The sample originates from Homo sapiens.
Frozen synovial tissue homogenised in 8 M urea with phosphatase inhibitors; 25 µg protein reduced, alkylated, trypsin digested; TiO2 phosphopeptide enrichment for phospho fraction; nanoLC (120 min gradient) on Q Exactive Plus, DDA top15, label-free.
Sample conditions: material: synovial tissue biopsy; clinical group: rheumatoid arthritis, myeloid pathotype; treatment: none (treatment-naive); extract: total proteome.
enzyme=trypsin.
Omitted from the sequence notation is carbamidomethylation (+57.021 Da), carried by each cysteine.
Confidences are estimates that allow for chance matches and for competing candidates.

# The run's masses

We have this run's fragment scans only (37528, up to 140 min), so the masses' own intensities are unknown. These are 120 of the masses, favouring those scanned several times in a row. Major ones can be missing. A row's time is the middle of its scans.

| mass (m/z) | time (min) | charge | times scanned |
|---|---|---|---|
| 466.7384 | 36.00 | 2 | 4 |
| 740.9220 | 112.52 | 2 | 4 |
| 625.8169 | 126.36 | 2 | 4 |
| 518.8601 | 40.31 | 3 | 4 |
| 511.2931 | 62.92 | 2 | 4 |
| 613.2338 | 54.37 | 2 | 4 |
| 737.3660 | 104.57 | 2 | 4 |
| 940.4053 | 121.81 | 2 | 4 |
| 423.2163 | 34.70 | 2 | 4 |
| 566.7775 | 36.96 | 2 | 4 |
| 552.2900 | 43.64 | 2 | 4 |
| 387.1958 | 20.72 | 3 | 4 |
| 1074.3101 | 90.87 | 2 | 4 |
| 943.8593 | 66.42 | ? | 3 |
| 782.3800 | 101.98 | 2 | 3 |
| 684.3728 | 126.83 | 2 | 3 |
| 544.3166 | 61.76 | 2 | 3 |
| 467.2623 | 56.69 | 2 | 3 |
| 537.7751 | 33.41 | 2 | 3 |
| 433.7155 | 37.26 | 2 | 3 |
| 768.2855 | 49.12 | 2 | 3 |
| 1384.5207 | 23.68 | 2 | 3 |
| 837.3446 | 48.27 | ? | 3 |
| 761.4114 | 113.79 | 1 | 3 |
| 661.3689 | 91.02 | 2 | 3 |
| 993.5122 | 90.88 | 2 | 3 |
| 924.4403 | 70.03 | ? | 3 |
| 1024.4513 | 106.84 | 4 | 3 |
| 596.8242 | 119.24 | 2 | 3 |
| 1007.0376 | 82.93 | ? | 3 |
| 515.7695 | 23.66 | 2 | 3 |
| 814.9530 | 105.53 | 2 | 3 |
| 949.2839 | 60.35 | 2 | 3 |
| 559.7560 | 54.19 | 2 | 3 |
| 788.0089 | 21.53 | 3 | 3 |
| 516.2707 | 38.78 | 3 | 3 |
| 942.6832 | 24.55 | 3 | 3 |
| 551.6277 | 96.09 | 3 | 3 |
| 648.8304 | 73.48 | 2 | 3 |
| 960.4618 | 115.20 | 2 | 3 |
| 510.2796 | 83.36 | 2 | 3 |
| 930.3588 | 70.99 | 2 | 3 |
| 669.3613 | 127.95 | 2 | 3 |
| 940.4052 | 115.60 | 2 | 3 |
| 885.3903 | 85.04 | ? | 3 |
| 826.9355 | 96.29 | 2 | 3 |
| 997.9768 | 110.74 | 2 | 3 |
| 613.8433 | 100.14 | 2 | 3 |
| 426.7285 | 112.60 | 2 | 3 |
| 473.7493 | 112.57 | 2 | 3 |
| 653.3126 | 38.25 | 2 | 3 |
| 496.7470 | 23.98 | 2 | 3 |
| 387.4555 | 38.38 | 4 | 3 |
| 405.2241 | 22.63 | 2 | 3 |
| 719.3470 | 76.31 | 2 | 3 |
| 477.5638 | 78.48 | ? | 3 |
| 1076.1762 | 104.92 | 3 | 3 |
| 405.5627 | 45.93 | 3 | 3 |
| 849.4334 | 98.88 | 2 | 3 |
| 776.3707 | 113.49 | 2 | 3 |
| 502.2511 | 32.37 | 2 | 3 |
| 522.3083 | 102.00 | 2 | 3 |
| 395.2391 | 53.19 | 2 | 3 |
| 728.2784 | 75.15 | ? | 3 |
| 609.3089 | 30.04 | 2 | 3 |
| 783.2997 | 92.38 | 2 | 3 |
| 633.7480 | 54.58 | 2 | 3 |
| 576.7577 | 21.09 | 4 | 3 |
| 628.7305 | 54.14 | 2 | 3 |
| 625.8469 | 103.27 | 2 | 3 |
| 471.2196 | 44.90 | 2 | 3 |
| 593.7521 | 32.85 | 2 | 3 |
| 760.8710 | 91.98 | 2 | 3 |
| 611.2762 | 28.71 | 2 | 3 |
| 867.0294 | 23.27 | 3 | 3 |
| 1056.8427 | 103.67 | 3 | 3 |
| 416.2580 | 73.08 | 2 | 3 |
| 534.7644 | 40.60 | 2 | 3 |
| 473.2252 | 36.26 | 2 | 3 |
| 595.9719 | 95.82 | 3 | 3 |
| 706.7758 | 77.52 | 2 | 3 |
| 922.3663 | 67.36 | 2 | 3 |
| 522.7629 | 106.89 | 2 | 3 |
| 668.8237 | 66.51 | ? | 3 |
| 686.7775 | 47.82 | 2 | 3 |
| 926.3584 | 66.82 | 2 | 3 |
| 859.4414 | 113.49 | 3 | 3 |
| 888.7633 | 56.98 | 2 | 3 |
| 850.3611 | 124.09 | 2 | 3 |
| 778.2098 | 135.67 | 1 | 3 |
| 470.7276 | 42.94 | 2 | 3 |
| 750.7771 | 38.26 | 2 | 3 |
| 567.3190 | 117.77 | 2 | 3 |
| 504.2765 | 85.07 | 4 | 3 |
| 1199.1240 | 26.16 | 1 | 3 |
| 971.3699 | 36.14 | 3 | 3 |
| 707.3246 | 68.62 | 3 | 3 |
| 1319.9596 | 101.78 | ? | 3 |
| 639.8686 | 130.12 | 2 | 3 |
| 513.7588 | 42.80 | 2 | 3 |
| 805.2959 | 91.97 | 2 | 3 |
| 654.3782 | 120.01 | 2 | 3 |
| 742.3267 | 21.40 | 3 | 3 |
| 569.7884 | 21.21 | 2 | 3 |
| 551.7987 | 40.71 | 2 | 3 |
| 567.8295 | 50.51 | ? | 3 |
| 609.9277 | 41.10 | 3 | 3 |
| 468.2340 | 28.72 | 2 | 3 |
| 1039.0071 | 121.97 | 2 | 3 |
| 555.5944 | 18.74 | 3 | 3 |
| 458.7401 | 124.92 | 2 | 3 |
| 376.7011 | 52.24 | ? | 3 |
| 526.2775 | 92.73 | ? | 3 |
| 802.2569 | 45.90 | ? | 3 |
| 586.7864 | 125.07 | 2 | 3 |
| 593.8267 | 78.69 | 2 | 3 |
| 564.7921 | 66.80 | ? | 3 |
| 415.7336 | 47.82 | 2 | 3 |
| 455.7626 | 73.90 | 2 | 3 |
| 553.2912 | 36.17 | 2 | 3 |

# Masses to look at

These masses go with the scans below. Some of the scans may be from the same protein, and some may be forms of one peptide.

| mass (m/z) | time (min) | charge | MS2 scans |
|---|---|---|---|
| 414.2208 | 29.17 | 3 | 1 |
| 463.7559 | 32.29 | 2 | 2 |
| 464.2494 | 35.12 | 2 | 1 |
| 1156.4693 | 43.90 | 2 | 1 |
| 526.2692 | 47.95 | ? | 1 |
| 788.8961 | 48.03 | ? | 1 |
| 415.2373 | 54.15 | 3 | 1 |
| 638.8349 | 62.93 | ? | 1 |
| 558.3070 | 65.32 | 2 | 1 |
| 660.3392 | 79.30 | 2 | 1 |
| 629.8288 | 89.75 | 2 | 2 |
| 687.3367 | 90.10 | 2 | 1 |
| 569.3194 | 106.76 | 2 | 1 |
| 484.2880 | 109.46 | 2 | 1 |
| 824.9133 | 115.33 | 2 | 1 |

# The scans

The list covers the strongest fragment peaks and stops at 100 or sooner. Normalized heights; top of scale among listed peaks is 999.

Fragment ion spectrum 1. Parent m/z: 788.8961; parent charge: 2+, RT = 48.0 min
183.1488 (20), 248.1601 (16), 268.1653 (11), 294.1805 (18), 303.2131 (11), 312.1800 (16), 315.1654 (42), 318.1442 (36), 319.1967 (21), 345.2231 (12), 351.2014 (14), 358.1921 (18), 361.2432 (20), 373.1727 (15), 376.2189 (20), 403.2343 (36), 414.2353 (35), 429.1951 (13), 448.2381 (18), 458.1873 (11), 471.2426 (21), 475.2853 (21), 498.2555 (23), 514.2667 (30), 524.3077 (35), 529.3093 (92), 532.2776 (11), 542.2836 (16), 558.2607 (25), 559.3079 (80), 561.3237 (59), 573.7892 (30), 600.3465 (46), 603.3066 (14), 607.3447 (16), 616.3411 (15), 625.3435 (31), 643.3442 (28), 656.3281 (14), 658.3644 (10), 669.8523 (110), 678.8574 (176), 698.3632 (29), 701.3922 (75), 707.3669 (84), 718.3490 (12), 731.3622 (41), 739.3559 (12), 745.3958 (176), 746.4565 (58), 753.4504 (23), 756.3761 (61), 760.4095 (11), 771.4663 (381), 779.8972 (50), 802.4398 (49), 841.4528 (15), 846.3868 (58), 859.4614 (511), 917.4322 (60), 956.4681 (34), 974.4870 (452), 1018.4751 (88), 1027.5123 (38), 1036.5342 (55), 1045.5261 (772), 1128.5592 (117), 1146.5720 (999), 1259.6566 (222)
Annotated peaks:
internal-GPL	268.1653
y2+	303.2131
b3+	318.1442
internal-PLTAD	498.2555
b5-H2O+	514.2667
y4+	529.3093
b5+	532.2776
y11++	573.7892
y5+	600.3465
b6+	603.3066
y13-H2O++	669.8523
y13++	678.8574
y14-H2O++	698.3632
y6+	701.3922
y14++	707.3669
p-H2O++	779.8972
y7+	802.4398
y8-H2O+	841.4528
y8+	859.4614
y9+	974.4870
y10-H2O+	1027.5123
y10+	1045.5261
y11-H2O+	1128.5592
y11+	1146.5720
y12+	1259.6566
Best candidate: YGPLTADGTTAPERK (90%)
Source protein: Tenascin-X (TNXB, P22105)

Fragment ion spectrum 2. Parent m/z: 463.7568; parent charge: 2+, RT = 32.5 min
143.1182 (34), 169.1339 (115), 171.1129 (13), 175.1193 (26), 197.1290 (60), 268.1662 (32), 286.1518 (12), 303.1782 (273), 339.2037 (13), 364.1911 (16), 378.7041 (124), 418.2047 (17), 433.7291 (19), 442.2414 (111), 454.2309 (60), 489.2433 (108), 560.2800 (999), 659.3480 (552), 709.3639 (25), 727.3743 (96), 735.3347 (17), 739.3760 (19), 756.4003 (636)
Annotated peaks:
a2+	143.1182
internal-VP-CO	169.1339
b2+	171.1129
y1+	175.1193
internal-VP	197.1290
b3+	268.1662
y2-NH3+	286.1518
y2+	303.1782
internal-PVAA	339.2037
y7++	378.7041
y3+	418.2047
internal-PVAAD	454.2309
y4+	489.2433
y5+	560.2800
y6+	659.3480
y7-NH3+	739.3760
y7+	756.4003
Best candidate: AVPVAADQR (99%)
Source protein: Tenascin-X (TNXB, P22105)

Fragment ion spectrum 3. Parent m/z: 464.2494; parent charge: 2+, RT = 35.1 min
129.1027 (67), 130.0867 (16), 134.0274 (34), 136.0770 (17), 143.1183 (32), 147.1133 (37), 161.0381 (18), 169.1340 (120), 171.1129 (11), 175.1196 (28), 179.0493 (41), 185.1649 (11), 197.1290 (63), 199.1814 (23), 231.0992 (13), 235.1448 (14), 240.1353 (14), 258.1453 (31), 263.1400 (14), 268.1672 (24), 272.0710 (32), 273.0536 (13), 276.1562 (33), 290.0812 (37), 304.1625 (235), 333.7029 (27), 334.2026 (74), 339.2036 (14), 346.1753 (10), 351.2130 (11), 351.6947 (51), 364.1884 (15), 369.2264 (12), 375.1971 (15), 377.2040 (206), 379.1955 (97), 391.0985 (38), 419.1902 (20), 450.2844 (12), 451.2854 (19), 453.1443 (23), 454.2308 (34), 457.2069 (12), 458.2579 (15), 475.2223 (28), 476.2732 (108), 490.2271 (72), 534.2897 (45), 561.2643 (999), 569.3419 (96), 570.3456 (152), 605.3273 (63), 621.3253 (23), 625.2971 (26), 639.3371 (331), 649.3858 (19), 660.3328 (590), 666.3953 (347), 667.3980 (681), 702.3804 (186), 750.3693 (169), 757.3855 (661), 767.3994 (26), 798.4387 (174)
Against scan 2, this peptide measures about 0.99 Da heavier. Shared peaks include that scan's b2+, b3+ and y1+. Shifted by that mass: scan 2's y2+ to 304.1625, y3+ to 419.1902, y4+ to 490.2271, y5+ to 561.2643, y6+ to 660.3328.
Annotated peaks:
a2+	143.1183
internal-VP-CO	169.1340
b2+	171.1129
y1+	175.1196
internal-VP	197.1290
b3+	268.1672
y2+	304.1625
internal-PVAA	339.2036
y7++	379.1955
y3+	419.1902
internal-PVAAD	454.2308
y4+	490.2271
y5+	561.2643
y6+	660.3328
y7+	757.3855
Best candidate: AVPVAADQ[Deamidated]R (99%)
Source protein: Tenascin-X (TNXB, P22105)

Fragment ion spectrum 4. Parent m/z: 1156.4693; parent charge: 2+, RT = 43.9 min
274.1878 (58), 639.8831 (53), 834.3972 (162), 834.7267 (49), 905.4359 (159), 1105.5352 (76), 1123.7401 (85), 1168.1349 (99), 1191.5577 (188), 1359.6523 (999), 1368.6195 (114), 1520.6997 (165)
Annotated peaks:
y2+	274.1878
y8+	834.3972
y9+	905.4359
y12+	1191.5577
y14+	1359.6523
Best candidate: EQCTGGCCPASAQAGTGQ[Deamidated]TDVR (55%); or none of these (45%)
Source protein: Tenascin-X (TNXB, P22105), if the peptide is right

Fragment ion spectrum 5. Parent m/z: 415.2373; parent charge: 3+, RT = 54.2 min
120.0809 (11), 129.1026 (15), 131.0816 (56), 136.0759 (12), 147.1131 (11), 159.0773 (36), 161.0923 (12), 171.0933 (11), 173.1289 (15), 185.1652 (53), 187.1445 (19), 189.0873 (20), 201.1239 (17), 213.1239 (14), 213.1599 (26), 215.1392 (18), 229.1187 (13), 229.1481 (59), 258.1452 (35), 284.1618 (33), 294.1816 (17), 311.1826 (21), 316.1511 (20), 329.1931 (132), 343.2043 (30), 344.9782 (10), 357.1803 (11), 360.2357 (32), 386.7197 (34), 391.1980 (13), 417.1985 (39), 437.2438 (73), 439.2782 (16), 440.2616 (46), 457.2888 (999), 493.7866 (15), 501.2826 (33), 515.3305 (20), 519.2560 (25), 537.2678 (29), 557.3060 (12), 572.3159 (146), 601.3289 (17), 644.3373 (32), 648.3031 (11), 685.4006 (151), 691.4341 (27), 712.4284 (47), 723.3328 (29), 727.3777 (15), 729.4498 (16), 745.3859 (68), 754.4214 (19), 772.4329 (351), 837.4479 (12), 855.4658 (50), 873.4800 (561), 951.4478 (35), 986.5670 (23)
Annotated peaks:
y1-H2O+	129.1026
a2+	131.0816
y1+	147.1131
b2+	159.0773
internal-TS-CO	161.0923
internal-SL-CO	173.1289
internal-VI-CO	185.1652
internal-IT-CO	187.1445
internal-TS	189.0873
internal-SL	201.1239
internal-VI	213.1599
internal-IT	215.1392
internal-LD	229.1187
y4++	229.1481
b3+	258.1452
internal-PGR	311.1826
internal-SLD	316.1511
y6++	343.2043
y3+	360.2357
y7++	386.7197
internal-TSLD	417.1985
y8++	437.2438
y4-H2O+	439.2782
y4-NH3+	440.2616
y4+	457.2888
y9++	493.7866
y5+	572.3159
y6+	685.4006
y7-H2O+	754.4214
y7+	772.4329
y8-H2O+	855.4658
y8+	873.4800
y9+	986.5670
Best candidate: SAVITSLDPGRK (99%)
Source protein: Tenascin-X (TNXB, P22105)

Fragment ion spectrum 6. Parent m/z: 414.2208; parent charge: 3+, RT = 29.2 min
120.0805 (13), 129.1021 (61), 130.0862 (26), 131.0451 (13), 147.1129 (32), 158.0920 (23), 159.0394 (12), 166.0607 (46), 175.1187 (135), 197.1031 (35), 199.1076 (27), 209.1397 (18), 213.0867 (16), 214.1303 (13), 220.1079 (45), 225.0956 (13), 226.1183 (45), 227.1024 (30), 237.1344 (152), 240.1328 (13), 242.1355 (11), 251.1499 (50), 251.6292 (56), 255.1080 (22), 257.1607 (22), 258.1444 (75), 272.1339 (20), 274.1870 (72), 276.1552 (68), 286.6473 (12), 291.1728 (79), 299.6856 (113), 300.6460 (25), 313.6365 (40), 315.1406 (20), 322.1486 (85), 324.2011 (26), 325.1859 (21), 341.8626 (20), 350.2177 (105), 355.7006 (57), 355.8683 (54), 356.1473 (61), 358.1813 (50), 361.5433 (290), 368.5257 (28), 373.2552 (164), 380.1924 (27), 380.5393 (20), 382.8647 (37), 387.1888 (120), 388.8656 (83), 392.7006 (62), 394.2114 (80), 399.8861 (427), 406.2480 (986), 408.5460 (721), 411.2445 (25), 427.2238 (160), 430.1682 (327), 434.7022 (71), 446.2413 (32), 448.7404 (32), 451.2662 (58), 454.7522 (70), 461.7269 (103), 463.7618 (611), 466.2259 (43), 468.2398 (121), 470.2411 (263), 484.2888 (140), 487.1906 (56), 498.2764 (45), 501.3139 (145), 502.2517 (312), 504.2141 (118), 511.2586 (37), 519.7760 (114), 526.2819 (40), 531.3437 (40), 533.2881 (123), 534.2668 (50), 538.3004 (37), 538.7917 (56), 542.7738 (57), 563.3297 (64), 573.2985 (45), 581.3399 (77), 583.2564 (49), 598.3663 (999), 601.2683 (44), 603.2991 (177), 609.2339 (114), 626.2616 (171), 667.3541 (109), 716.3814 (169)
Annotated peaks:
a1+	131.0451
y1-NH3+	158.0920
b1+	159.0394
y1+	175.1187
internal-GR	214.1303
internal-PQ	226.1183
y2-NH3+	257.1607
internal-RD	272.1339
y2+	274.1870
y5-NH3++	291.1728
y5++	299.6856
b5-NH3++	313.6365
b2+	315.1406
b5++	322.1486
internal-PQV	325.1859
y9+++	361.5433
y3+	373.2552
y7++	406.2480
p-NH3+++	408.5460
b3+	430.1682
b7++	434.7022
y8-H2O++	454.7522
y8++	463.7618
y4-NH3+	484.2888
b4+	487.1906
y4+	501.3139
y5-NH3+	581.3399
y5+	598.3663
b5-NH3+	626.2616
Best candidate: [Carbamyl]-DRDGRPQVVR (75%); or none of these (25%)
Source protein: Tenascin-X (TNXB, P22105), if the peptide is right

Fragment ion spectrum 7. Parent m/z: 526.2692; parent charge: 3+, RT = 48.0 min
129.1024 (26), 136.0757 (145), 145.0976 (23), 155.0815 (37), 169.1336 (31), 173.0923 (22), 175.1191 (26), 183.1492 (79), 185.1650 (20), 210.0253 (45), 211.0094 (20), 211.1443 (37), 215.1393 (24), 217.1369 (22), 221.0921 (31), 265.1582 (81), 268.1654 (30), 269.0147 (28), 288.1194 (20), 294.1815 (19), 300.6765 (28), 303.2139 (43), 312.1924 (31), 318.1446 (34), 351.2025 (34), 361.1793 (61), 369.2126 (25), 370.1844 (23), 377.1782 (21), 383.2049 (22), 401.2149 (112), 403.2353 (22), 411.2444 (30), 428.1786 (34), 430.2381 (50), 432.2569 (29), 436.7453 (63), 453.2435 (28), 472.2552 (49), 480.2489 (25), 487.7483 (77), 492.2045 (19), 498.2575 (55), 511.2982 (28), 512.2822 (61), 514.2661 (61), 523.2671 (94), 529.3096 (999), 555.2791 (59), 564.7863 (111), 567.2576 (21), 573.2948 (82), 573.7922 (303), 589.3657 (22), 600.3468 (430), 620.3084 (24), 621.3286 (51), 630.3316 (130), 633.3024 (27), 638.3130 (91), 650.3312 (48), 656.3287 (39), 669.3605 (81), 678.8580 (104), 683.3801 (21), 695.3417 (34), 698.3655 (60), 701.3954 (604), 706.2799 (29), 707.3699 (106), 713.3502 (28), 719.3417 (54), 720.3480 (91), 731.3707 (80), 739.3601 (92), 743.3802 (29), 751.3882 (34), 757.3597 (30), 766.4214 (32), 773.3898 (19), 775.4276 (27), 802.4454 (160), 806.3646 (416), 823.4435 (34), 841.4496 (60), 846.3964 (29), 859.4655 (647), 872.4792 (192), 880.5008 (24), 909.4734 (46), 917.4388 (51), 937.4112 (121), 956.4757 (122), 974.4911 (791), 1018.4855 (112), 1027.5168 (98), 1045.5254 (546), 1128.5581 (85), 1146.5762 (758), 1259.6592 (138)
The same neutral mass as scan 1, in a different charge state and at about the same time. The peaks in common include that scan's y8+, y9+, y10+, y11+, y11++, y12+, y13++ and y14++.
Annotated peaks:
y1-H2O+	129.1024
imm. Y	136.0757
internal-TA-CO	145.0976
internal-GP	155.0815
internal-TA	173.0923
internal-PL-CO	183.1492
internal-PL	211.1443
internal-LT	215.1393
b2+	221.0921
y4++	265.1582
internal-GPL	268.1654
internal-TAD	288.1194
internal-PLT-H2O	294.1815
y5++	300.6765
y2+	303.2139
internal-PLT	312.1924
b3+	318.1446
y6++	351.2025
internal-GPLT	369.2126
internal-PER	383.2049
y8++	430.2381
y3+	432.2569
y9++	487.7483
internal-PLTAD	498.2575
y4-H2O+	511.2982
y4-NH3+	512.2822
b5-H2O+	514.2661
y10++	523.2671
y4+	529.3096
internal-PLTADG	555.2791
y11-H2O++	564.7863
y11++	573.7922
y5+	600.3468
y12-H2O++	621.3286
y12++	630.3316
y13++	678.8580
y6-H2O+	683.3801
y14-H2O++	698.3655
y6+	701.3954
y14++	707.3699
y7+	802.4454
y8-H2O+	841.4496
y8+	859.4655
y9-H2O+	956.4757
y9+	974.4911
y10-H2O+	1027.5168
y10+	1045.5254
y11-H2O+	1128.5581
y11+	1146.5762
y12+	1259.6592
Best candidate: YGPLTADGTTAPERK (99%)
Source protein: Tenascin-X (TNXB, P22105)

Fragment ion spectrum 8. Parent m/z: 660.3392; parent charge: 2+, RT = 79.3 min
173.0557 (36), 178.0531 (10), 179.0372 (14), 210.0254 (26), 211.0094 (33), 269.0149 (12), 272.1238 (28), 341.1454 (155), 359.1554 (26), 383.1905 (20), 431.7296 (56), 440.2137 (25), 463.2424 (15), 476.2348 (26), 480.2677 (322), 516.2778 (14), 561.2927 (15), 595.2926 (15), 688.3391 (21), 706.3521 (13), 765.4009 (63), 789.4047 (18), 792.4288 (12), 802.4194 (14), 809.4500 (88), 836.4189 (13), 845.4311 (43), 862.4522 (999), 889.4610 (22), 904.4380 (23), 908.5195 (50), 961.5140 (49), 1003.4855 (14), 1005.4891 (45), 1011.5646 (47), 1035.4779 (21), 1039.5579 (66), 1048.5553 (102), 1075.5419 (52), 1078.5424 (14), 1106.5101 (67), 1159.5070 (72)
Annotated peaks:
b1+	173.0557
b2+	272.1238
b3-H2O+	341.1454
b3+	359.1554
internal-PGLD	383.1905
y8++	431.7296
b4-H2O+	440.2137
y4-NH3+	463.2424
y4+	480.2677
y5+	595.2926
y7+	765.4009
y8-NH3+	845.4311
y8+	862.4522
y9+	961.5140
y10+	1048.5553
Best candidate: [Carbamyl]-EVSVPGLDPAHR (85%); or none of these (15%)
Source protein: Tenascin-X (TNXB, P22105)

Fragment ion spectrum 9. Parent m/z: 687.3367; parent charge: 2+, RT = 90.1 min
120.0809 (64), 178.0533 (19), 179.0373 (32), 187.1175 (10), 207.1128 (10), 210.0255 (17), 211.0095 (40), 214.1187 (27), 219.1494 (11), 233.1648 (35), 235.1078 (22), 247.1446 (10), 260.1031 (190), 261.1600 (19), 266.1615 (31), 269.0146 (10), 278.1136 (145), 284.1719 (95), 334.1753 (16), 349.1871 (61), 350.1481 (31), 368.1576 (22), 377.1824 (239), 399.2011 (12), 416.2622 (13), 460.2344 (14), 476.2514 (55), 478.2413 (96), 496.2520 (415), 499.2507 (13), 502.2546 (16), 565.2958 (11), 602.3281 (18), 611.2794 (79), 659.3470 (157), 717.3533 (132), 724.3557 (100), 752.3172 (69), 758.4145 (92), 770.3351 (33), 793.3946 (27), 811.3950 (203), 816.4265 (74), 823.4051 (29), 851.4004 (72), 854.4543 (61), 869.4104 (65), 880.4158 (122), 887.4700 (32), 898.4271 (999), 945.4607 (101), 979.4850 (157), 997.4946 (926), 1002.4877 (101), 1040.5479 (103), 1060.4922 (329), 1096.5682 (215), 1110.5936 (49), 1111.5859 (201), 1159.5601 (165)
Annotated peaks:
imm. F	120.0809
internal-FV-CO	219.1494
internal-FV	247.1446
b2-H2O+	260.1031
y2-H2O+	266.1615
b2+	278.1136
y2+	284.1719
a3+	349.1871
internal-PDH	350.1481
b3+	377.1824
y3+	399.2011
b4+	476.2514
y4-H2O+	478.2413
y4+	496.2520
y9++	499.2507
y5+	611.2794
y6+	724.3557
y7+	811.3950
y8-H2O+	880.4158
y8+	898.4271
y9-H2O+	979.4850
y9+	997.4946
y10+	1096.5682
Best candidate: [Carbamyl]-SFVVSSLDPDHK (85%); or none of these (15%)
Source protein: Tenascin-X (TNXB, P22105)

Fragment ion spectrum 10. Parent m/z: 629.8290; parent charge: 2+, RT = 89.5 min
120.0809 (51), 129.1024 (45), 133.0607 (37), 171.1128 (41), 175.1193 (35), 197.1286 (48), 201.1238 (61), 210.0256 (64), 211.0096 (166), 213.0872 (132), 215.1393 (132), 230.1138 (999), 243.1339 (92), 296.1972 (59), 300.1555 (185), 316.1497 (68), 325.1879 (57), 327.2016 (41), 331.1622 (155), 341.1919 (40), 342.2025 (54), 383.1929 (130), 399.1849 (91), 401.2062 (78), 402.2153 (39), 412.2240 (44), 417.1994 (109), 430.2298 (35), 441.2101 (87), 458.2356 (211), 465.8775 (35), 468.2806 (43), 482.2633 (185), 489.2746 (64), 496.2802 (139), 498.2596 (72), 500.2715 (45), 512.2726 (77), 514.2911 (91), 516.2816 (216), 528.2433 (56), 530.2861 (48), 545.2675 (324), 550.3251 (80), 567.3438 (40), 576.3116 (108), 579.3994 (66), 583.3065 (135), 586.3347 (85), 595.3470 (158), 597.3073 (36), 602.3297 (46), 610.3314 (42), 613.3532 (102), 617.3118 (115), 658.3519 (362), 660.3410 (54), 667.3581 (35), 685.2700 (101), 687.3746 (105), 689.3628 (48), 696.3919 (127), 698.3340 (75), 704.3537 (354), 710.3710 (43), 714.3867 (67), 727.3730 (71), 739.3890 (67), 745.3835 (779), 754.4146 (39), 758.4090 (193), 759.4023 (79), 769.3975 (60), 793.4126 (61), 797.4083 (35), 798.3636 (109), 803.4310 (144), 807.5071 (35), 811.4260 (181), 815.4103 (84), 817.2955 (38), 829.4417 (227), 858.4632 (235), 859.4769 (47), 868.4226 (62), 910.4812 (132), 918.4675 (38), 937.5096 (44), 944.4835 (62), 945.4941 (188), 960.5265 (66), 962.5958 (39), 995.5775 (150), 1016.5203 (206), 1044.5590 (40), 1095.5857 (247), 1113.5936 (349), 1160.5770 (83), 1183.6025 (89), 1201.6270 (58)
Annotated peaks:
y1+	133.0607
b2+	171.1128
y2-NH3+	213.0872
y2+	230.1138
b3+	300.1555
internal-VTD	316.1497
y3+	331.1622
internal-GELT	401.2062
y4-H2O+	412.2240
internal-TVTD	417.1994
y4+	430.2298
b5-H2O+	496.2802
b5+	514.2911
b6-H2O+	595.3470
b6+	613.3532
b7-H2O+	696.3919
y7-H2O+	727.3730
y7+	745.3835
b8-H2O+	811.4260
b8+	829.4417
b9-H2O+	910.4812
Best candidate: LGELTVTDVTPN (95%)
Source protein: Tenascin-X (TNXB, P22105)

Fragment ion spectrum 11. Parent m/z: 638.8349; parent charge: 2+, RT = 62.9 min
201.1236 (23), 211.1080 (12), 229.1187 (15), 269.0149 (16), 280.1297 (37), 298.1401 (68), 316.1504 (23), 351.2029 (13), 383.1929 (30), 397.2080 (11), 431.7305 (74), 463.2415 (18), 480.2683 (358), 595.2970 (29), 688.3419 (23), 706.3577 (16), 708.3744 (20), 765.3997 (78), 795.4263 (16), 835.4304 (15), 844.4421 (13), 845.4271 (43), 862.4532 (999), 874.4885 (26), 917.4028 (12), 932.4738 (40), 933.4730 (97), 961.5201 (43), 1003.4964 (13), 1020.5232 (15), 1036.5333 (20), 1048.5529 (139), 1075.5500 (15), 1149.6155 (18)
Compared with scan 8, the neutral mass is about 43.01 Da lighter. Shared peaks include scan 8's y4+, y5+, y7+, y8+, y8++, y9+ and y10+. Moved by the same mass: that scan's b2+ to 229.1187, b3+ to 316.1504.
Annotated peaks:
a2+	201.1236
b2-H2O+	211.1080
b2+	229.1187
b3-H2O+	298.1401
b3+	316.1504
internal-PGLD	383.1929
b4-H2O+	397.2080
y8++	431.7305
y4-NH3+	463.2415
y4+	480.2683
y5+	595.2970
y6+	708.3744
y7+	765.3997
y8-H2O+	844.4421
y8-NH3+	845.4271
y8+	862.4532
y9+	961.5201
y10+	1048.5529
Best candidate: EVSVPGLDPAHR (99%)
Source protein: Tenascin-X (TNXB, P22105)

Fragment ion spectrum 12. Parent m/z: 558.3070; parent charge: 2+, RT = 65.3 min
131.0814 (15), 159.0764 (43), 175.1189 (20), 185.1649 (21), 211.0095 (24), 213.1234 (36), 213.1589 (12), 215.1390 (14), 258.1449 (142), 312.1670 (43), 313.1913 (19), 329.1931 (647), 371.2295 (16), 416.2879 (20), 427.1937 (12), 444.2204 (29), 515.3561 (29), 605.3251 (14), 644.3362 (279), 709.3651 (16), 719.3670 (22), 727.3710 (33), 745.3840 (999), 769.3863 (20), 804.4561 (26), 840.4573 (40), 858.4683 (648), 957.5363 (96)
Against scan 5, this peptide measures about 128.09 Da lighter. Recurring here: scan 5's b2+ and b3+. Moved by the same mass: scan 5's y4+ to 329.1931 (y3+ here), y5+ to 444.2204 (y4+ here), y7+ to 644.3362 (y6+ here), y8+ to 745.3840 (y7+ here), y9+ to 858.4683 (y8+ here).
Annotated peaks:
a2+	131.0814
b2+	159.0764
y1+	175.1189
internal-VI-CO	185.1649
internal-VI	213.1589
internal-IT	215.1390
b3+	258.1449
y3-NH3+	312.1670
y3+	329.1931
b4+	371.2295
y4-NH3+	427.1937
y4+	444.2204
y6+	644.3362
y7-H2O+	727.3710
y7+	745.3840
y8-H2O+	840.4573
y8+	858.4683
y9+	957.5363
Best candidate: SAVITSLDPGR (99%)
Source protein: Tenascin-X (TNXB, P22105)

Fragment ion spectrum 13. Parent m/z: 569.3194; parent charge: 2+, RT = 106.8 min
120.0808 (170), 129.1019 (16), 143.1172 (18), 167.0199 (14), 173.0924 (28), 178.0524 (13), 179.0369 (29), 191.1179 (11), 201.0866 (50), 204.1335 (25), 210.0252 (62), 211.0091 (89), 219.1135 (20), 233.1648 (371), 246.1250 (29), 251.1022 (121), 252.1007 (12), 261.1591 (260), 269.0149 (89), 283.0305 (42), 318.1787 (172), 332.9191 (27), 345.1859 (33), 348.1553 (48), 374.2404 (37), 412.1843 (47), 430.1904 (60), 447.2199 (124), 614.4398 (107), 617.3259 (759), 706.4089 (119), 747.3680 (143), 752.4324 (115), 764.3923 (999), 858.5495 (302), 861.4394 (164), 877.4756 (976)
Annotated peaks:
imm. F	120.0808
y1-H2O+	129.1019
y2+	204.1335
a2+	233.1648
b2+	261.1591
internal-LFG	318.1787
b3+	374.2404
y4-NH3+	430.1904
y4+	447.2199
y6+	617.3259
y7-NH3+	747.3680
y7+	764.3923
y8+	877.4756
Best candidate: FLLFGIQDGK (50%); or FLLFGLQ[Deamidated]NGK (30%); or FLLFGLQN[Deamidated]GK (5%); or none of these (15%)
Source protein: Tenascin-X (TNXB, P22105), if the peptide is right

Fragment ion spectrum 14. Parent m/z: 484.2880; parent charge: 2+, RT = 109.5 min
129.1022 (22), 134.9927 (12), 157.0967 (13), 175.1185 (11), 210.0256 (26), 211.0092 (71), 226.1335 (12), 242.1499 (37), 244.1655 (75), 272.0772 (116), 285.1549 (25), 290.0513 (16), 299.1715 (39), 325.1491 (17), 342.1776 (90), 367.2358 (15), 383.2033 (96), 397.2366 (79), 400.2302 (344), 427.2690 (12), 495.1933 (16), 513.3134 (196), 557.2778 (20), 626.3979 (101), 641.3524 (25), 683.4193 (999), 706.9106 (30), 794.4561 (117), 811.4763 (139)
Annotated peaks:
a1+	129.1022
b1+	157.0967
y1+	175.1185
b2+	285.1549
internal-QGL	299.1715
b3-NH3+	325.1491
b3+	342.1776
y4-NH3+	383.2033
y4+	400.2302
y5+	513.3134
y6+	626.3979
y7+	683.4193
y8-NH3+	794.4561
y8+	811.4763
Best candidate: [Carbamyl]-LQGLIPGAR (90%)
Source protein: Tenascin-X (TNXB, P22105)

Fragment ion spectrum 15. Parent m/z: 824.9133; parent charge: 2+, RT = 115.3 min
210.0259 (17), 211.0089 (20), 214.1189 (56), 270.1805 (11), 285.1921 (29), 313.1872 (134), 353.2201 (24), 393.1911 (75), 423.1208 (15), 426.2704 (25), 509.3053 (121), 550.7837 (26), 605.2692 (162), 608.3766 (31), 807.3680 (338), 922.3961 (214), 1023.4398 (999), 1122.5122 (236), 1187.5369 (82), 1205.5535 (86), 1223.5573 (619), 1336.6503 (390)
Annotated peaks:
b2+	214.1189
internal-GVL	270.1805
a3+	285.1921
b3+	313.1872
y3+	393.1911
b4+	426.2704
b5-H2O+	509.3053
y5+	605.2692
b6-H2O+	608.3766
y7+	807.3680
y8+	922.3961
y9+	1023.4398
y10+	1122.5122
y11-H2O+	1205.5535
y11+	1223.5573
y12+	1336.6503
Best candidate: [Carbamyl]-LGVLTVTDTTPDSMR (80%); or none of these (20%)
Source protein: Tenascin-X (TNXB, P22105) (or a close relative), if the peptide is right

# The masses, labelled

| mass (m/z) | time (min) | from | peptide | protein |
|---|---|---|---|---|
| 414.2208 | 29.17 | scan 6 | [Carbamyl]-DRDGRPQVVR (uncertain) | TNXB, if the peptide is right |
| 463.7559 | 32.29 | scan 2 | AVPVAADQR | TNXB |
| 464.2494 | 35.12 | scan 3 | AVPVAADQ[Deamidated]R | TNXB |
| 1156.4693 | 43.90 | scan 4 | EQCTGGCCPASAQAGTGQ[Deamidated]TDVR (uncertain) | TNXB, if the peptide is right |
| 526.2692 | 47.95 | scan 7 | YGPLTADGTTAPERK | TNXB |
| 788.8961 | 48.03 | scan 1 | YGPLTADGTTAPERK | TNXB |
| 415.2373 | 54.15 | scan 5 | SAVITSLDPGRK | TNXB |
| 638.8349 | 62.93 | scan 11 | EVSVPGLDPAHR | TNXB |
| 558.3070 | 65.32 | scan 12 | SAVITSLDPGR | TNXB |
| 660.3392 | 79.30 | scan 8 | [Carbamyl]-EVSVPGLDPAHR | TNXB |
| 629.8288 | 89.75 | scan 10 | LGELTVTDVTPN | TNXB |
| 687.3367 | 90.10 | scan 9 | [Carbamyl]-SFVVSSLDPDHK | TNXB |
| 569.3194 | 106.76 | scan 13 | FLLFGIQDGK (uncertain) | TNXB, if the peptide is right |
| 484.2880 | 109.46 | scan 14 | [Carbamyl]-LQGLIPGAR | TNXB |
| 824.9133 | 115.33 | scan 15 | [Carbamyl]-LGVLTVTDTTPDSMR (uncertain) | TNXB (or a close relative), if the peptide is right |

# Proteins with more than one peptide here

- Scans 1, 2, 3, 5, 7, 8, 9, 10, 11, 12 and 14: 8 peptides of Tenascin-X (TNXB, P22105). These scans cover residues 1114-1125, 1211-1222, 1236-1250, 1477-1488, 1828-1839, 3492-3500 and 3812-3820 of its 4244 residues. Scans 4, 6, 13 and 15 may belong here too.